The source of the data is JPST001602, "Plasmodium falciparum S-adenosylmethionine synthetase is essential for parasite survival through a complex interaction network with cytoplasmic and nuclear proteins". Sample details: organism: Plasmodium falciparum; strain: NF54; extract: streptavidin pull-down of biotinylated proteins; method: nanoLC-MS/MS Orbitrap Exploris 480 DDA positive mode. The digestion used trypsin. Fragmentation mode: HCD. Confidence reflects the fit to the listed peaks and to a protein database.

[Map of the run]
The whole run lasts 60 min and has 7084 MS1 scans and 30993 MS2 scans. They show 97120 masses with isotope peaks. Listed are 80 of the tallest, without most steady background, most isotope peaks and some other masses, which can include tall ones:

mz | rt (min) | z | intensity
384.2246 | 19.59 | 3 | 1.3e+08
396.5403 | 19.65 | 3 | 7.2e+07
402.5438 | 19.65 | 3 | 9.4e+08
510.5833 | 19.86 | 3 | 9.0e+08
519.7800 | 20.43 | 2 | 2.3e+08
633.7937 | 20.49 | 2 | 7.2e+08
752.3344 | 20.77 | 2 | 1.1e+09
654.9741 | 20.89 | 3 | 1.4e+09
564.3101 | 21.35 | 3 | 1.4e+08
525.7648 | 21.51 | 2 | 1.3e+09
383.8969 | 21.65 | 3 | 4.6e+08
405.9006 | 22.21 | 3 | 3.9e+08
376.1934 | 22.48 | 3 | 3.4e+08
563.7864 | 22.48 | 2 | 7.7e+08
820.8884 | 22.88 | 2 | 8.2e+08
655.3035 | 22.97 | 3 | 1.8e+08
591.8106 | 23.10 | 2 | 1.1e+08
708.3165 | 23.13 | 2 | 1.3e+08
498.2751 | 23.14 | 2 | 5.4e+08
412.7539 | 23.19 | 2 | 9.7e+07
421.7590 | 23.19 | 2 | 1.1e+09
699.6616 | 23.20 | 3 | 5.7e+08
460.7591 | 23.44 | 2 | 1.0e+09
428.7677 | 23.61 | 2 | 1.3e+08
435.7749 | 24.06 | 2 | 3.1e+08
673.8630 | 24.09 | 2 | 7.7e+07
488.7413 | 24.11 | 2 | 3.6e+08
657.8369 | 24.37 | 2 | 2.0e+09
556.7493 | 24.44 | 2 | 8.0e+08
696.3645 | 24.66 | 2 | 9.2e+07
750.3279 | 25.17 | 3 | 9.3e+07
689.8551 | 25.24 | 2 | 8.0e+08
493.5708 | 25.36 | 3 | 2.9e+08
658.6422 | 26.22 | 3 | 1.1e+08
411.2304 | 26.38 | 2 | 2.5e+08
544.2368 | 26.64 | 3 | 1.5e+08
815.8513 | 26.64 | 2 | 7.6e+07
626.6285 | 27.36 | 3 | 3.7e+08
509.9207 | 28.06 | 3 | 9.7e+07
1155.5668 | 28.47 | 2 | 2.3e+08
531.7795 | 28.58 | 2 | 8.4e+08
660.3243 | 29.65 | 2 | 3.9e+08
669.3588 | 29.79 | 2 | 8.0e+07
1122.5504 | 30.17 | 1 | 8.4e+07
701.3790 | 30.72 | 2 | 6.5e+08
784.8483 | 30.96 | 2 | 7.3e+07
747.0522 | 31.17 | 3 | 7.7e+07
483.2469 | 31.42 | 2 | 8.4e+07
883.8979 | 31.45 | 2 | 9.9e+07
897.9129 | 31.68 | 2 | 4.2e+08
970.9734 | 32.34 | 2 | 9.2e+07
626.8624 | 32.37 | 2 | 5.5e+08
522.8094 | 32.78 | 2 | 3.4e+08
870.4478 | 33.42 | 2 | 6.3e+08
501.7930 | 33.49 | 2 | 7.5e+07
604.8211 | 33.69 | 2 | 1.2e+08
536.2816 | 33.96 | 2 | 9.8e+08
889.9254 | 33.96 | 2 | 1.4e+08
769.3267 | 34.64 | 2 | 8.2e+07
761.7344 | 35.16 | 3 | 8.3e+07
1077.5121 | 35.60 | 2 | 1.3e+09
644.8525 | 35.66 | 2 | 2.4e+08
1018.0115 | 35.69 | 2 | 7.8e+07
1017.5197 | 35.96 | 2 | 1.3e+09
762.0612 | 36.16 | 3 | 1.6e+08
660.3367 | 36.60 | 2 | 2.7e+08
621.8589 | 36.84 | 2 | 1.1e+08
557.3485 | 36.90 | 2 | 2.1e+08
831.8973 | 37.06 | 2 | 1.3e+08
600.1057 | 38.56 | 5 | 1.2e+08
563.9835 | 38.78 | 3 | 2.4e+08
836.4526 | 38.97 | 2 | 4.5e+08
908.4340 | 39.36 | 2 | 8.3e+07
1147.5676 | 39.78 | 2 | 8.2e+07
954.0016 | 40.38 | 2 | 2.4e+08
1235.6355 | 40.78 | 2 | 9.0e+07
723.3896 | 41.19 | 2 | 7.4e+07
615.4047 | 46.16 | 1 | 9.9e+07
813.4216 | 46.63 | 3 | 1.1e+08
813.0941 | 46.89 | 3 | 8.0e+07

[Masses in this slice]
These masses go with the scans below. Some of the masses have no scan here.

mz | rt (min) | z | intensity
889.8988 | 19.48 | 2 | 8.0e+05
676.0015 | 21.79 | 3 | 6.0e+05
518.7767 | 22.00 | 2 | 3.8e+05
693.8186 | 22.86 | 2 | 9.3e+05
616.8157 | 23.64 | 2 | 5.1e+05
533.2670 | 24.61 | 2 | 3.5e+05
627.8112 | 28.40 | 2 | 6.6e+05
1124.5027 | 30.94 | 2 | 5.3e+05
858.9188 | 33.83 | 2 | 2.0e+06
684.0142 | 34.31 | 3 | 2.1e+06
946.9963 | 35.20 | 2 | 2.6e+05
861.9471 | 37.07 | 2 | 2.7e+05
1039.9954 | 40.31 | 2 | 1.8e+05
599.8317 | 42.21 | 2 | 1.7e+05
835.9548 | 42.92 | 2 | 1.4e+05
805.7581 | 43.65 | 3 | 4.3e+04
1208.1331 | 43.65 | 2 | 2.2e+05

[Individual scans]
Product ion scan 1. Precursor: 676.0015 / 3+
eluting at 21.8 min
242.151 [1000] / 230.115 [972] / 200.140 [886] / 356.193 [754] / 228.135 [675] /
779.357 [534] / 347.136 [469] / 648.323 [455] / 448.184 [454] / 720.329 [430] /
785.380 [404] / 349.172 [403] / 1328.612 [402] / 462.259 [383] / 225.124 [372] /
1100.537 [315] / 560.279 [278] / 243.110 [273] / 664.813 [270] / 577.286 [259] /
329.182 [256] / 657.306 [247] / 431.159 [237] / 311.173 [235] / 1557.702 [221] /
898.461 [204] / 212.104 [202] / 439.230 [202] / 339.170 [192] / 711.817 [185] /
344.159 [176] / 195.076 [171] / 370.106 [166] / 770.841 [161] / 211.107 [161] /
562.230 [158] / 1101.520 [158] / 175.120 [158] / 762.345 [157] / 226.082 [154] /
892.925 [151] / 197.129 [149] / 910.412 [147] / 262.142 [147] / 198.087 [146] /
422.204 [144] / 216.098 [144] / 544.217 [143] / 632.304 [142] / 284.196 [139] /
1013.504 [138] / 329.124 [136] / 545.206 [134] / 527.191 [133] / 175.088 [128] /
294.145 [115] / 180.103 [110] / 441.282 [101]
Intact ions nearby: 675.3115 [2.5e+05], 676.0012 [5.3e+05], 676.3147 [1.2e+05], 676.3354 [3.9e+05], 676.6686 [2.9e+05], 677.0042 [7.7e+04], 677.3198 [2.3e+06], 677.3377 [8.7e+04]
Peak labels: 262.142 is y2 +DK, 349.172 is y3 +S, 175.088 is y3 2+, 462.259 is y4 +I, 577.286 is y5 +D, 648.323 is y6 +A, 785.380 is y7 +H, 898.461 is y8 +L, 1100.537 is y10 +SD, 1328.612 is y12 +NN, 664.813 is y12 2+, 1557.702 is y14 +TQ, 779.357 is y14 2+, 892.925 is y16 2+ +NI, 242.151 is b2 +IQ, 356.193 is b3 +N, 1013.504 is b9, 720.329 is y13-NH3 2+, 770.841 is y14-NH3 2+, 225.124 is b2-NH3, 339.170 is b3-NH3, 200.140 is int NI-CO, 212.104 is int TQ-H2O, 228.135 is int NI, 230.115 is int TQ, 243.110 is int QN, 311.173 is int NIT-H2O, 329.182 is int NIT, 344.159 is int TQN
Sequences that fit:
* IQNITQNNSDLHADISDK	99%

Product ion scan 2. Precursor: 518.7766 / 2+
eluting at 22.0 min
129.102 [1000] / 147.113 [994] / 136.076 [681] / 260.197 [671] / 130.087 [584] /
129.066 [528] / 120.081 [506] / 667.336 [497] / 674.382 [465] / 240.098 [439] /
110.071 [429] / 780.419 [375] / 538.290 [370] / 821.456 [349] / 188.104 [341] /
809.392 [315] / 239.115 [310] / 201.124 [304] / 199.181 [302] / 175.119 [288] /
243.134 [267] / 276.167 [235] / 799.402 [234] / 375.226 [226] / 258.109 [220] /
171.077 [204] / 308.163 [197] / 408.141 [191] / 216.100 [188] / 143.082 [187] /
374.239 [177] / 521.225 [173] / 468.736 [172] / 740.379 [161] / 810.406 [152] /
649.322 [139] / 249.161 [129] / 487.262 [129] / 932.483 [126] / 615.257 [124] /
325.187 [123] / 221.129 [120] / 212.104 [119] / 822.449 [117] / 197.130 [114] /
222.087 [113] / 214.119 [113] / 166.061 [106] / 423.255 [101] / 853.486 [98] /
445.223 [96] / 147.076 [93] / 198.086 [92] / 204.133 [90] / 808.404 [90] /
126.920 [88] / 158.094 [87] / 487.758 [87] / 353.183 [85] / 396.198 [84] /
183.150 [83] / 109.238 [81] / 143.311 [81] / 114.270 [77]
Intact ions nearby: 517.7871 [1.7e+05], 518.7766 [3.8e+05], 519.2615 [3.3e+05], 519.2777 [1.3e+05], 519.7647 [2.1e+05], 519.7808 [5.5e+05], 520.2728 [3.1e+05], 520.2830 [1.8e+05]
Peak labels: 147.113 is y1 +K, 260.197 is y2 +I, 374.239 is y3 +N, 674.382 is y6 +SNV, 821.456 is y7 +F, 216.100 is b2 +NT, 129.102 is y1-H2O, 130.087 is y1-NH3, 198.086 is b2-H2O, 188.104 is a2, 120.081 is F immonium
Sequences that fit:
* NTFSNVNIK	95%

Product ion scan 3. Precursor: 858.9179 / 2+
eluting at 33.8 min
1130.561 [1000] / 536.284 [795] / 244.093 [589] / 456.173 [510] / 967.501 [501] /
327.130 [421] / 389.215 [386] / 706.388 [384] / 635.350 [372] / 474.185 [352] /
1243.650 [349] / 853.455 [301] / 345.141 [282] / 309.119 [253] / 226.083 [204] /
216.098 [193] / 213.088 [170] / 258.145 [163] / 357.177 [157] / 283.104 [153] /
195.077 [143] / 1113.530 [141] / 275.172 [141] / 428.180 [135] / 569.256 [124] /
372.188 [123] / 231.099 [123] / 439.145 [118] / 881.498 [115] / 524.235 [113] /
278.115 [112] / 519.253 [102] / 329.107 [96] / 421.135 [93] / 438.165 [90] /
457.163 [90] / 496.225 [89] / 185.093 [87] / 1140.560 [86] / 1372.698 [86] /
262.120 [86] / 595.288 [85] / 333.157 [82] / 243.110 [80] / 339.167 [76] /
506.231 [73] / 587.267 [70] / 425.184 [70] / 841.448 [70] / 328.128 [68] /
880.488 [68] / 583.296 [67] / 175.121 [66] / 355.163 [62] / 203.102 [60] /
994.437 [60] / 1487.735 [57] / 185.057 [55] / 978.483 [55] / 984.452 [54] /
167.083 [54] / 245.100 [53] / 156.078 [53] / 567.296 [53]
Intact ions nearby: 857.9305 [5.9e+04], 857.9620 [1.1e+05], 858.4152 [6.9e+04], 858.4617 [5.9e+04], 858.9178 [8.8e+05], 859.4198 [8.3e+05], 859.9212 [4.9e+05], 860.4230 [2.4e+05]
Peak labels: 275.172 is y2 +QK, 389.215 is y3 +N, 536.284 is y4 +F, 635.350 is y5 +V, 706.388 is y6 +A, 853.455 is y7 +F, 967.501 is y8 +N, 1130.561 is y9 +Y, 1243.650 is y10 +I, 1372.698 is y11 +E, 231.099 is b2 +ET, 345.141 is b3 +N, 474.185 is b4 +E, 587.267 is b5 +I, 258.145 is y2-NH3, 372.188 is y3-NH3, 519.253 is y4-NH3, 1113.530 is y9-NH3, 213.088 is b2-H2O, 327.130 is b3-H2O, 456.173 is b4-H2O, 457.163 is b4-NH3, 569.256 is b5-H2O, 203.102 is a2, 216.098 is int TN, 226.083 is int NE-H2O, 243.110 is int NQ, 244.093 is int NE, 262.120 is int NF, 278.115 is int YN, 333.157 is int NFA, 339.167 is int NEI-H2O, 357.177 is int NEI, 425.184 is int YNF
Sequences that fit:
* ETNEIYNFAVFNQK	99%

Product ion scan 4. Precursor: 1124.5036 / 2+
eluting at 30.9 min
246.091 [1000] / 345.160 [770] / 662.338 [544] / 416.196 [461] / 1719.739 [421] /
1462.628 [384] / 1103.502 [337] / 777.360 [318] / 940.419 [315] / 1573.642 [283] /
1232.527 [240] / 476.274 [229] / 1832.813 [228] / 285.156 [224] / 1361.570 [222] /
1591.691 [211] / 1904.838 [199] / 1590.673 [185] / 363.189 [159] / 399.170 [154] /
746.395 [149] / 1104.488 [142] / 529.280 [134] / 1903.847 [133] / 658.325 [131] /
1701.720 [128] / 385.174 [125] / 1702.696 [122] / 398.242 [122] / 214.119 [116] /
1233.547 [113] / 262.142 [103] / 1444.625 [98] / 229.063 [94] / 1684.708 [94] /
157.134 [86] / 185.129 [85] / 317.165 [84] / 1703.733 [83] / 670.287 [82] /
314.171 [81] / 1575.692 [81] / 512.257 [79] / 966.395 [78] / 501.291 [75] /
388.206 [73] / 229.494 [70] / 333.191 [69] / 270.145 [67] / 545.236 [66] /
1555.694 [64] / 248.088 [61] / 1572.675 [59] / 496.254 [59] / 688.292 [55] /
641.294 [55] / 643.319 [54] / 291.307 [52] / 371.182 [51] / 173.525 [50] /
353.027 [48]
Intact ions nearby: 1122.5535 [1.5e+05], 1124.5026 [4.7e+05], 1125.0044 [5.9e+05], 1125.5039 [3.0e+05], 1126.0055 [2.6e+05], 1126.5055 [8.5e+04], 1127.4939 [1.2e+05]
Peak labels: 262.142 is y2 +DK, 363.189 is y3 +T, 476.274 is y4 +L, 662.338 is y6 +GE, 777.360 is y7 +D, 940.419 is y8 +Y, 1103.502 is y9 +Y, 1232.527 is y10 +E, 1361.570 is y11 +E, 1462.628 is y12 +T, 1590.673 is y13 +Q, 1719.739 is y14 +E, 1832.813 is y15 +L, 1903.847 is y16 +A, 246.091 is b2 +MN, 345.160 is b3 +V, 416.196 is b4 +A, 529.280 is b5 +L, 658.325 is b6 +E, 1444.625 is y12-H2O, 1572.675 is y13-H2O, 1573.642 is y13-NH3, 1701.720 is y14-H2O, 1702.696 is y14-NH3, 229.063 is b2-NH3, 399.170 is b4-NH3, 512.257 is b5-NH3, 641.294 is b6-NH3, 317.165 is a3, 157.134 is int AL-CO, 185.129 is int AL, 214.119 is int NV, 285.156 is int NVA, 314.171 is int ALE, 398.242 is int NVAL, 1904.838 is y16 M+1
Sequences that fit:
* MNVALEQTEEYYDGELTDK	98%

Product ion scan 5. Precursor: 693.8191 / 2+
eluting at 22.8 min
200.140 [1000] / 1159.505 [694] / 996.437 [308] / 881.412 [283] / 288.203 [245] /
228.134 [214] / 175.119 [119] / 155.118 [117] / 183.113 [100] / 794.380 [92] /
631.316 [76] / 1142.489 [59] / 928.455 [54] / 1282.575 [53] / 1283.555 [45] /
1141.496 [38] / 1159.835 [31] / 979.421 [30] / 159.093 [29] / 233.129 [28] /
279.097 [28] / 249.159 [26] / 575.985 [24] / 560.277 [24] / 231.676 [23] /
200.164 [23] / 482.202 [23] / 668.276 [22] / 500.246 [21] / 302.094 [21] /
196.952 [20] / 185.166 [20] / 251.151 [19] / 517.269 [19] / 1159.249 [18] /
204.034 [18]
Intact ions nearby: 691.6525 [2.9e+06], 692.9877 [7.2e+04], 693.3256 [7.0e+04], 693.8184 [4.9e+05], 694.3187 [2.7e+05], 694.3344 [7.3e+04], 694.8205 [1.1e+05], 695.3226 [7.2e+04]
Peak labels: 175.119 is y1 +R, 288.203 is y2 +I, 517.269 is y4 +ND, 631.316 is y5 +N, 794.380 is y6 +Y, 881.412 is y7 +S, 996.437 is y8 +D, 1159.505 is y9 +Y, 228.134 is b2 +NI, 500.246 is y4-NH3, 979.421 is y8-NH3, 1141.496 is y9-H2O, 200.140 is a2, 279.097 is int YD
Sequences that fit:
* NIYDSYNNDIR	99%

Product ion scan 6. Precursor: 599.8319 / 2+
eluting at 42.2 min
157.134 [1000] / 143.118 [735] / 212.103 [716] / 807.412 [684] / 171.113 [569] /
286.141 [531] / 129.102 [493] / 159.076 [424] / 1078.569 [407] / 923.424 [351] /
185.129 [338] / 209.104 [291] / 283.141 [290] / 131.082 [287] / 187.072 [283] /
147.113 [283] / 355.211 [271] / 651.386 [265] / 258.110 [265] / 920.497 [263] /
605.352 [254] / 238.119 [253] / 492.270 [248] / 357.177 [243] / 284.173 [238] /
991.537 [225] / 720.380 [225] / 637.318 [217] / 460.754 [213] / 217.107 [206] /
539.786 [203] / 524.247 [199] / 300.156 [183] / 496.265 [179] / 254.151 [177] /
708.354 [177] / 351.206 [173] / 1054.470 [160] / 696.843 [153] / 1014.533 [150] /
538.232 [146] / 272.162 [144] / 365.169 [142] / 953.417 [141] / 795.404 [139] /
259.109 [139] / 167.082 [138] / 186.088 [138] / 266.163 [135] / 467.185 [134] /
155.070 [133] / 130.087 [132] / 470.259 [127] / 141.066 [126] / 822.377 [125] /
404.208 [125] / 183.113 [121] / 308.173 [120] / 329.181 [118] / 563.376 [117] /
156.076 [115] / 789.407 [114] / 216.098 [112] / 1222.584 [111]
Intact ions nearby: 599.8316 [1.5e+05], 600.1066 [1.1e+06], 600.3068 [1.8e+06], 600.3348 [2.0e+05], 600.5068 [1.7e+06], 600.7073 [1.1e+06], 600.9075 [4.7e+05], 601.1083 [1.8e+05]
Peak labels: 147.113 is y1 +K, 651.386 is y5, 1014.533 is y8 +TFD, 185.129 is b2 +AI, 129.102 is y1-H2O, 130.087 is y1-NH3, 157.134 is a2
Sequences that fit:
* AITFDPFLFK	90%
Further peaks fit a co-eluting peptide: VADALTNAVAHVDDMPNALSALSDLHAHK, 5+, precursor 600.11. Ions: 171.113 is b2, 284.173 is y2, 286.141 is b3, 355.211 is y3, 357.177 is b4, 470.259 is b5, 492.270 is y4, 605.352 is y5, 720.380 is y6, 807.412 is y7, 920.497 is y8, 991.537 is y9, 1078.569 is y10

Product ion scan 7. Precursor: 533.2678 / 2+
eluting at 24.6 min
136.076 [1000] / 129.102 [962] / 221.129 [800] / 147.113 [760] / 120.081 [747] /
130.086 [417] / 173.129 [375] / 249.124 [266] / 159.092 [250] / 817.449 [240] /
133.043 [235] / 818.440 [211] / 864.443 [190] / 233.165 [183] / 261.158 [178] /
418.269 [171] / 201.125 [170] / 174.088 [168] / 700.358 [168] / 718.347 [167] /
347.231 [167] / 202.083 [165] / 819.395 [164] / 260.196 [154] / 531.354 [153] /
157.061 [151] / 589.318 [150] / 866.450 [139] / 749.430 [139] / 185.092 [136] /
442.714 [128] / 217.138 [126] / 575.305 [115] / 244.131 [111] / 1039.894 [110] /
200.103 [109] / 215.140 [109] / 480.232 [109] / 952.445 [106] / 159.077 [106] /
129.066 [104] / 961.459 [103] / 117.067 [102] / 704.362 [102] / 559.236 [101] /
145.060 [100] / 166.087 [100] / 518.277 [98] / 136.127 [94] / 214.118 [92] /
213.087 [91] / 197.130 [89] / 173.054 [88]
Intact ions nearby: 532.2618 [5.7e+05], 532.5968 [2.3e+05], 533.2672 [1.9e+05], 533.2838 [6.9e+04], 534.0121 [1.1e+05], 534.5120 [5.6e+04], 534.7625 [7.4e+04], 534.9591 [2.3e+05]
Peak labels: 147.113 is y1 +K, 260.196 is y2 +L, 347.231 is y3 +S, 418.269 is y4 +A, 531.354 is y5 +I, 749.430 is y7 +SM, 864.443 is y8 +D, 202.083 is b2 +NS, 129.102 is y1-H2O, 130.086 is y1-NH3, 174.088 is a2
Sequences that fit:
* NSDSMIASLK	99%

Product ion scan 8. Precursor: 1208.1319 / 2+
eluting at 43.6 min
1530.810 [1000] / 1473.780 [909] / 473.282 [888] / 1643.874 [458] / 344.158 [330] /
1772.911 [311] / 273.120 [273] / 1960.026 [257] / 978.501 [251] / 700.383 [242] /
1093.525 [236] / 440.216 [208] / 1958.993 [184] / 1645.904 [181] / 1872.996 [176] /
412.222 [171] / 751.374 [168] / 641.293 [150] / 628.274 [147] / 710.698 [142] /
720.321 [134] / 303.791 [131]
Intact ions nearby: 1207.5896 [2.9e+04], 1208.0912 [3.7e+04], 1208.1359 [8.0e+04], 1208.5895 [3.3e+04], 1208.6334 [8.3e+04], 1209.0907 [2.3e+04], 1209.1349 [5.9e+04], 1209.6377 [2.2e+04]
Peak labels: 473.282 is y4, 751.374 is y6 +YD, 978.501 is y8 +NI, 1093.525 is y9 +D, 1473.780 is y13, 1530.810 is y14 +G, 1643.874 is y15 +L, 1772.911 is y16 +E, 1958.993 is y18 +SV, 273.120 is b3 +TGN, 344.158 is b4 +A, 440.216 is b5-NH3
Sequences that fit:
* TGNALSVELGPGILDNIYDGIQR	99%

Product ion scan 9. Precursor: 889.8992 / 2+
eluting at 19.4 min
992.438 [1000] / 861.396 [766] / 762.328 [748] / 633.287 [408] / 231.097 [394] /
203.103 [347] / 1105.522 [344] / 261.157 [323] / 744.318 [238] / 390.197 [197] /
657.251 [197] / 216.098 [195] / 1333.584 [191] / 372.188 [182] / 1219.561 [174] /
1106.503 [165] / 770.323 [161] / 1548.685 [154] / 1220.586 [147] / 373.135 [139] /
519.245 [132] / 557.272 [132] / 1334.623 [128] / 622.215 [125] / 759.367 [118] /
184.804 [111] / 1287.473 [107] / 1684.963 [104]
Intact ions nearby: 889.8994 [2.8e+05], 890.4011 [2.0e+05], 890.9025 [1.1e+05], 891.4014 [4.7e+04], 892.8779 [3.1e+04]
Peak labels: 261.157 is y2 +NK, 390.197 is y3 +E, 519.245 is y4 +E, 633.287 is y5 +N, 762.328 is y6 +E, 861.396 is y7 +V, 992.438 is y8 +M, 1105.522 is y9 +L, 1219.561 is y10 +N, 1548.685 is y13 +TNN, 231.097 is b2 +TE, 372.188 is y3-H2O, 744.318 is y6-H2O, 657.251 is b6-NH3, 770.323 is b7-NH3, 203.103 is a2, 216.098 is int TN, 373.135 is int ENE
Sequences that fit:
* TETNNNLMVENEENK	99%

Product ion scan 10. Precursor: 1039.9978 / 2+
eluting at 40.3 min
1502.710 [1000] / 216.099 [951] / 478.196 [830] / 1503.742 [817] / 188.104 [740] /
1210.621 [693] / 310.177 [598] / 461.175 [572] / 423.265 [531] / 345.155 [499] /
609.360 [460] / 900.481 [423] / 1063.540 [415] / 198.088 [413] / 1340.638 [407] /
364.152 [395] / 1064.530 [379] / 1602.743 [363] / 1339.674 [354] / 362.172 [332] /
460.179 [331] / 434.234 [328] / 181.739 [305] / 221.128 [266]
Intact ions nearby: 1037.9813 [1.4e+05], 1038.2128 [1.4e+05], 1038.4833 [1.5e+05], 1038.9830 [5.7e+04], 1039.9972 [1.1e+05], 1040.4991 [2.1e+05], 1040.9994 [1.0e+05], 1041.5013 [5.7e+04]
Peak labels: 310.177 is y2 +YK, 423.265 is y3 +I, 609.360 is y5 +SV, 900.481 is y7 +YQ, 1063.540 is y8 +Y, 1210.621 is y9 +F, 1339.674 is y10 +E, 1502.710 is y11 +Y, 216.099 is b2 +NT, 478.196 is b4 +FD, 198.088 is b2-H2O, 345.155 is b3-H2O, 460.179 is b4-H2O, 461.175 is b4-NH3, 188.104 is a2, 362.172 is int FDV, 364.152 is int TFD
Sequences that fit:
* NTFDVYEFYYQSVIYK	99%

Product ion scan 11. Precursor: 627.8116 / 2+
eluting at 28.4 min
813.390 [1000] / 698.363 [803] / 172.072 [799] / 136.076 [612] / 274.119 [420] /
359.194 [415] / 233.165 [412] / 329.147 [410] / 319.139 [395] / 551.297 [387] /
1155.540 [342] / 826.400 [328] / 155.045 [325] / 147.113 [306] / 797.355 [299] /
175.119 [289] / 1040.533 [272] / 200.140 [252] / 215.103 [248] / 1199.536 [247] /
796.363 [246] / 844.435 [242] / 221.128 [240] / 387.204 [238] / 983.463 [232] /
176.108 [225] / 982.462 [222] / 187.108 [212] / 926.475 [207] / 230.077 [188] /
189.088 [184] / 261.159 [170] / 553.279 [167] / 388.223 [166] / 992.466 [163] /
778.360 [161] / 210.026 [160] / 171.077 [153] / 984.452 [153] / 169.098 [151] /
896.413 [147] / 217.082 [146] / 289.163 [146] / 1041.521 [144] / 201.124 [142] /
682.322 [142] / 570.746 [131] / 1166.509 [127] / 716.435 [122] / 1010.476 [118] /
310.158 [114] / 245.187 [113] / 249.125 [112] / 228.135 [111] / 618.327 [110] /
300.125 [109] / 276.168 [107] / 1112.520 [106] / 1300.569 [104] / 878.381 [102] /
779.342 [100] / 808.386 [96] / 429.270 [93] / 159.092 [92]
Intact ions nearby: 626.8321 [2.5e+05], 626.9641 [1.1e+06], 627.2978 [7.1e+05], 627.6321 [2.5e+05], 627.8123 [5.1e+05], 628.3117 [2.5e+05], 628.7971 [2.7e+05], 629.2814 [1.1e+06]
Peak labels: 175.119 is y1 +R, 289.163 is y2 +N, 551.297 is y4 +YV, 698.363 is y5 +F, 813.390 is y6 +D, 926.475 is y7 +L, 1155.540 is y9 +DN, 215.103 is b2 +VD, 329.147 is b3 +N, 796.363 is y6-NH3, 187.108 is a2, 136.076 is Y immonium
Sequences that fit:
* VDNLDFYVNR	99%
Further peaks fit a co-eluting peptide: GNFLFTSESVNEGHPDK, 3+, precursor 626.63. Ions: 147.113 is y1, 172.072 is b2, 319.139 is b3, 359.194 is y3, 682.322 is y6, 896.413 is b8, 982.462 is y9

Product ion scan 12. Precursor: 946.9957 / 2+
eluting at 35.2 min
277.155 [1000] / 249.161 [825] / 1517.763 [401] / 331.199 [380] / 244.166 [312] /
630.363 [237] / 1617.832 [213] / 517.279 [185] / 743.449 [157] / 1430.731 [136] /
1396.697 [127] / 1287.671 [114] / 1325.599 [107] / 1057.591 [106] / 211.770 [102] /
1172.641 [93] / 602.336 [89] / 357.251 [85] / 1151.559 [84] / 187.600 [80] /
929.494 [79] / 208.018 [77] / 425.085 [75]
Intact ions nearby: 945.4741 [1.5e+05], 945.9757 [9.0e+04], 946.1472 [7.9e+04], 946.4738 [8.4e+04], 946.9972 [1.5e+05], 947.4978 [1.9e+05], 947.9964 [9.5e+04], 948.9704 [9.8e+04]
Peak labels: 244.166 is y2 +PK, 331.199 is y3 +S, 517.279 is y4 +W, 630.363 is y5 +I, 743.449 is y6 +I, 1172.641 is y10, 1430.731 is y13 +GSN, 1517.763 is y14 +S, 277.155 is b2 +YL, 249.161 is a2
Sequences that fit:
* YLVSGSNDSNIIIWSPK	99%

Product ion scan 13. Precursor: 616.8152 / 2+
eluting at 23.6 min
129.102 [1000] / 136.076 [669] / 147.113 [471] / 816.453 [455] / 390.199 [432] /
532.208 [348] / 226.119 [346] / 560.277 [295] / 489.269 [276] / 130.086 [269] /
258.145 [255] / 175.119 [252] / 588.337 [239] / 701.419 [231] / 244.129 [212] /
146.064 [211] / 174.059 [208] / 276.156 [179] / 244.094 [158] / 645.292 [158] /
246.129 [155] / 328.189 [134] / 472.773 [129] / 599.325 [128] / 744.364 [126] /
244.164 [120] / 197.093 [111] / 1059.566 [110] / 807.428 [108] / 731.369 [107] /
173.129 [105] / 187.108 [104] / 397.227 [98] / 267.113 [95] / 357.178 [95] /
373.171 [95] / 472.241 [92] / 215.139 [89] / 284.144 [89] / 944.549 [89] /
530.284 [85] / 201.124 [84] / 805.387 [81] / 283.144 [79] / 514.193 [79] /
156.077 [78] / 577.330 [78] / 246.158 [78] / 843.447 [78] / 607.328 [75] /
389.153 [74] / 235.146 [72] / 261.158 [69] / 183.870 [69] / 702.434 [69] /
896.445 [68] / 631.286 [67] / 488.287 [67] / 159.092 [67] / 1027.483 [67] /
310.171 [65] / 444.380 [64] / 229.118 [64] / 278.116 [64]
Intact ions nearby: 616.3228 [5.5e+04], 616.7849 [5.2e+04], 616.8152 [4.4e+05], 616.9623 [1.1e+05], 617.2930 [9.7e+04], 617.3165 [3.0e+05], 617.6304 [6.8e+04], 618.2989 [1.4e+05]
Peak labels: 147.113 is y1 +K, 276.156 is y2 +E, 390.199 is y3 +N, 489.269 is y4 +V, 588.337 is y5 +V, 701.419 is y6 +I, 816.453 is y7 +D, 944.549 is y8 +K, 472.773 is y8 2+, 1059.566 is y9 +D, 530.284 is y9 2+, 174.059 is b1 +[+42.0106]-M, 532.208 is b4 +DKD, 645.292 is b5 +I, 744.364 is b6 +V, 129.102 is y1-H2O, 130.086 is y1-NH3, 258.145 is y2-H2O, 373.171 is y3-NH3, 472.241 is y4-NH3, 514.193 is b4-H2O, 146.064 is a1, 201.124 is int DI-CO, 229.118 is int DI, 244.094 is int NE, 244.129 is int DK, 328.189 is int DIV
Sequences that fit:
* [+42.0106]-MDKDIVVNEK	99%

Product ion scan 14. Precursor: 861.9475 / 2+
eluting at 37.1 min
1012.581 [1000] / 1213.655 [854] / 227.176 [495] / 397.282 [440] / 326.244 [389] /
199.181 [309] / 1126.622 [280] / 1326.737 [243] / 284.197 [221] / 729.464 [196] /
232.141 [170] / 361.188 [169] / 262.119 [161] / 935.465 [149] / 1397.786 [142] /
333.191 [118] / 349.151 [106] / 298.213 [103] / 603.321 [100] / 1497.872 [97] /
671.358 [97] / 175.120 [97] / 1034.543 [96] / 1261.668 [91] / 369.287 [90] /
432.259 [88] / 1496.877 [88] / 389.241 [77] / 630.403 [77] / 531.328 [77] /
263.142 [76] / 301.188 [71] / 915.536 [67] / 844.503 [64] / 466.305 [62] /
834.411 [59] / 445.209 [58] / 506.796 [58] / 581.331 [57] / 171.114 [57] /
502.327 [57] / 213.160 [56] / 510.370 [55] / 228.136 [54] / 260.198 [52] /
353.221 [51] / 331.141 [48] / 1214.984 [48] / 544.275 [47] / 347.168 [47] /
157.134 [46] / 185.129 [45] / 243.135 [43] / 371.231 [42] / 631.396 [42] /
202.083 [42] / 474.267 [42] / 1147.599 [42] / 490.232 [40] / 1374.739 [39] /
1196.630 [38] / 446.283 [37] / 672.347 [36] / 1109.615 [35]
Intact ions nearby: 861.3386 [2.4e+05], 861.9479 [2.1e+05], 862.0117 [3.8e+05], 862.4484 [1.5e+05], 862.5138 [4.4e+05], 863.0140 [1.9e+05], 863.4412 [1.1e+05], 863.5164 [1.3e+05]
Peak labels: 175.120 is y1 +R, 232.141 is y2 +G, 347.168 is y3 +N[+0.9840], 671.358 is y6 +PNI, 834.411 is y7 +Y, 935.465 is y8 +T, 1034.543 is y9 +V, 1147.599 is y10 +L, 1261.668 is y11 +N, 1374.739 is y12 +I, 202.083 is b2 +NS, 349.151 is b3 +F, 331.141 is b3-H2O, 445.209 is b4-NH3, 672.347 is b6-NH3
Sequences that fit:
* NSFINLVTYPNIN[+0.9840]GR	90%

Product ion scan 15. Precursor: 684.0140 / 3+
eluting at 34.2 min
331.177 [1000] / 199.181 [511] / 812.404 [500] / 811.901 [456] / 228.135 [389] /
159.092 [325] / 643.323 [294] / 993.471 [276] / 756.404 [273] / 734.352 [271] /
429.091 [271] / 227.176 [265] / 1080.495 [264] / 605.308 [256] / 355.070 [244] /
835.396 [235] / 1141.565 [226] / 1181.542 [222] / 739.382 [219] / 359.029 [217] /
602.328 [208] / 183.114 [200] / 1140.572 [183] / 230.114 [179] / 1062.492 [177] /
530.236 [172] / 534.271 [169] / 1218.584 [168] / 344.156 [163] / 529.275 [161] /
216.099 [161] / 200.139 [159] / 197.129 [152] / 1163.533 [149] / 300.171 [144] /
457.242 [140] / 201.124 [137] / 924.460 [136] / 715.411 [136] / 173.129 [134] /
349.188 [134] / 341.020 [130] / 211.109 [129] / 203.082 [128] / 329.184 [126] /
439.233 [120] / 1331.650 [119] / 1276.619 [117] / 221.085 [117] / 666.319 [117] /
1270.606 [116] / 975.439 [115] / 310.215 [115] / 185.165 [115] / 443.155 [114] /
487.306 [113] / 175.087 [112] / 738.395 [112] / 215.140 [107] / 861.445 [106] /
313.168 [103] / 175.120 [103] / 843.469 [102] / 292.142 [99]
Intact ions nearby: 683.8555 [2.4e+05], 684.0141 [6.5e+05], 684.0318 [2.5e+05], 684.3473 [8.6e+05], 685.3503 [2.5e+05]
Peak labels: -
Sequences that fit: unknown

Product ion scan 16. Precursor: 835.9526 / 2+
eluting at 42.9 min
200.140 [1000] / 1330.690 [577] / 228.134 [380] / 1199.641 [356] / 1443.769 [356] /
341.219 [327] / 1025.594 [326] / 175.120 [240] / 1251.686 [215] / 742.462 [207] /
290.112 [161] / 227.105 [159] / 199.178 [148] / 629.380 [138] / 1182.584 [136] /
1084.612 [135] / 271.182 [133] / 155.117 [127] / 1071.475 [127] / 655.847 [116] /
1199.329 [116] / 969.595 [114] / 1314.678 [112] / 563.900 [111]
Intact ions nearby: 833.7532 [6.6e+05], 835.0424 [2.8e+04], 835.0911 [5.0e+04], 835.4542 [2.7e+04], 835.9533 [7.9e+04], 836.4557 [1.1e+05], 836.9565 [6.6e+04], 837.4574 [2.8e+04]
Peak labels: 175.120 is y1 +R, 629.380 is y5, 742.462 is y6 +L, 969.595 is y8 +NL, 1084.612 is y9 +D, 1199.641 is y10 +D, 1330.690 is y11 +M, 1443.769 is y12 +L, 228.134 is b2 +NI, 341.219 is b3 +L, 271.182 is y2-NH3, 200.140 is a2
Sequences that fit:
* NILMDDNLLNNIIR	99%

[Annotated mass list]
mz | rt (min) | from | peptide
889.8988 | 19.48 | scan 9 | TETNNNLMVENEENK
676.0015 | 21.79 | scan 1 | IQNITQNNSDLHADISDK
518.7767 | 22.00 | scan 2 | NTFSNVNIK
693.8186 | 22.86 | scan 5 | NIYDSYNNDIR
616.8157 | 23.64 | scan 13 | [+42.0106]-MDKDIVVNEK
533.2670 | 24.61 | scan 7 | NSDSMIASLK
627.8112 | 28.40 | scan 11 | VDNLDFYVNR
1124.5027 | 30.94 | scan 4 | MNVALEQTEEYYDGELTDK
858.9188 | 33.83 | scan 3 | ETNEIYNFAVFNQK
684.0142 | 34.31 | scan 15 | unknown
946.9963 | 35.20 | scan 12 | YLVSGSNDSNIIIWSPK
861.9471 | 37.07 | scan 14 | NSFINLVTYPNIN[+0.9840]GR
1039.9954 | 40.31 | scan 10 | NTFDVYEFYYQSVIYK
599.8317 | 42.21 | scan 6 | AITFDPFLFK
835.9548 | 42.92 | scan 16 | NILMDDNLLNNIIR
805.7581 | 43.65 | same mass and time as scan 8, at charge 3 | TGNALSVELGPGILDNIYDGIQR
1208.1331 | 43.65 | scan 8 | TGNALSVELGPGILDNIYDGIQR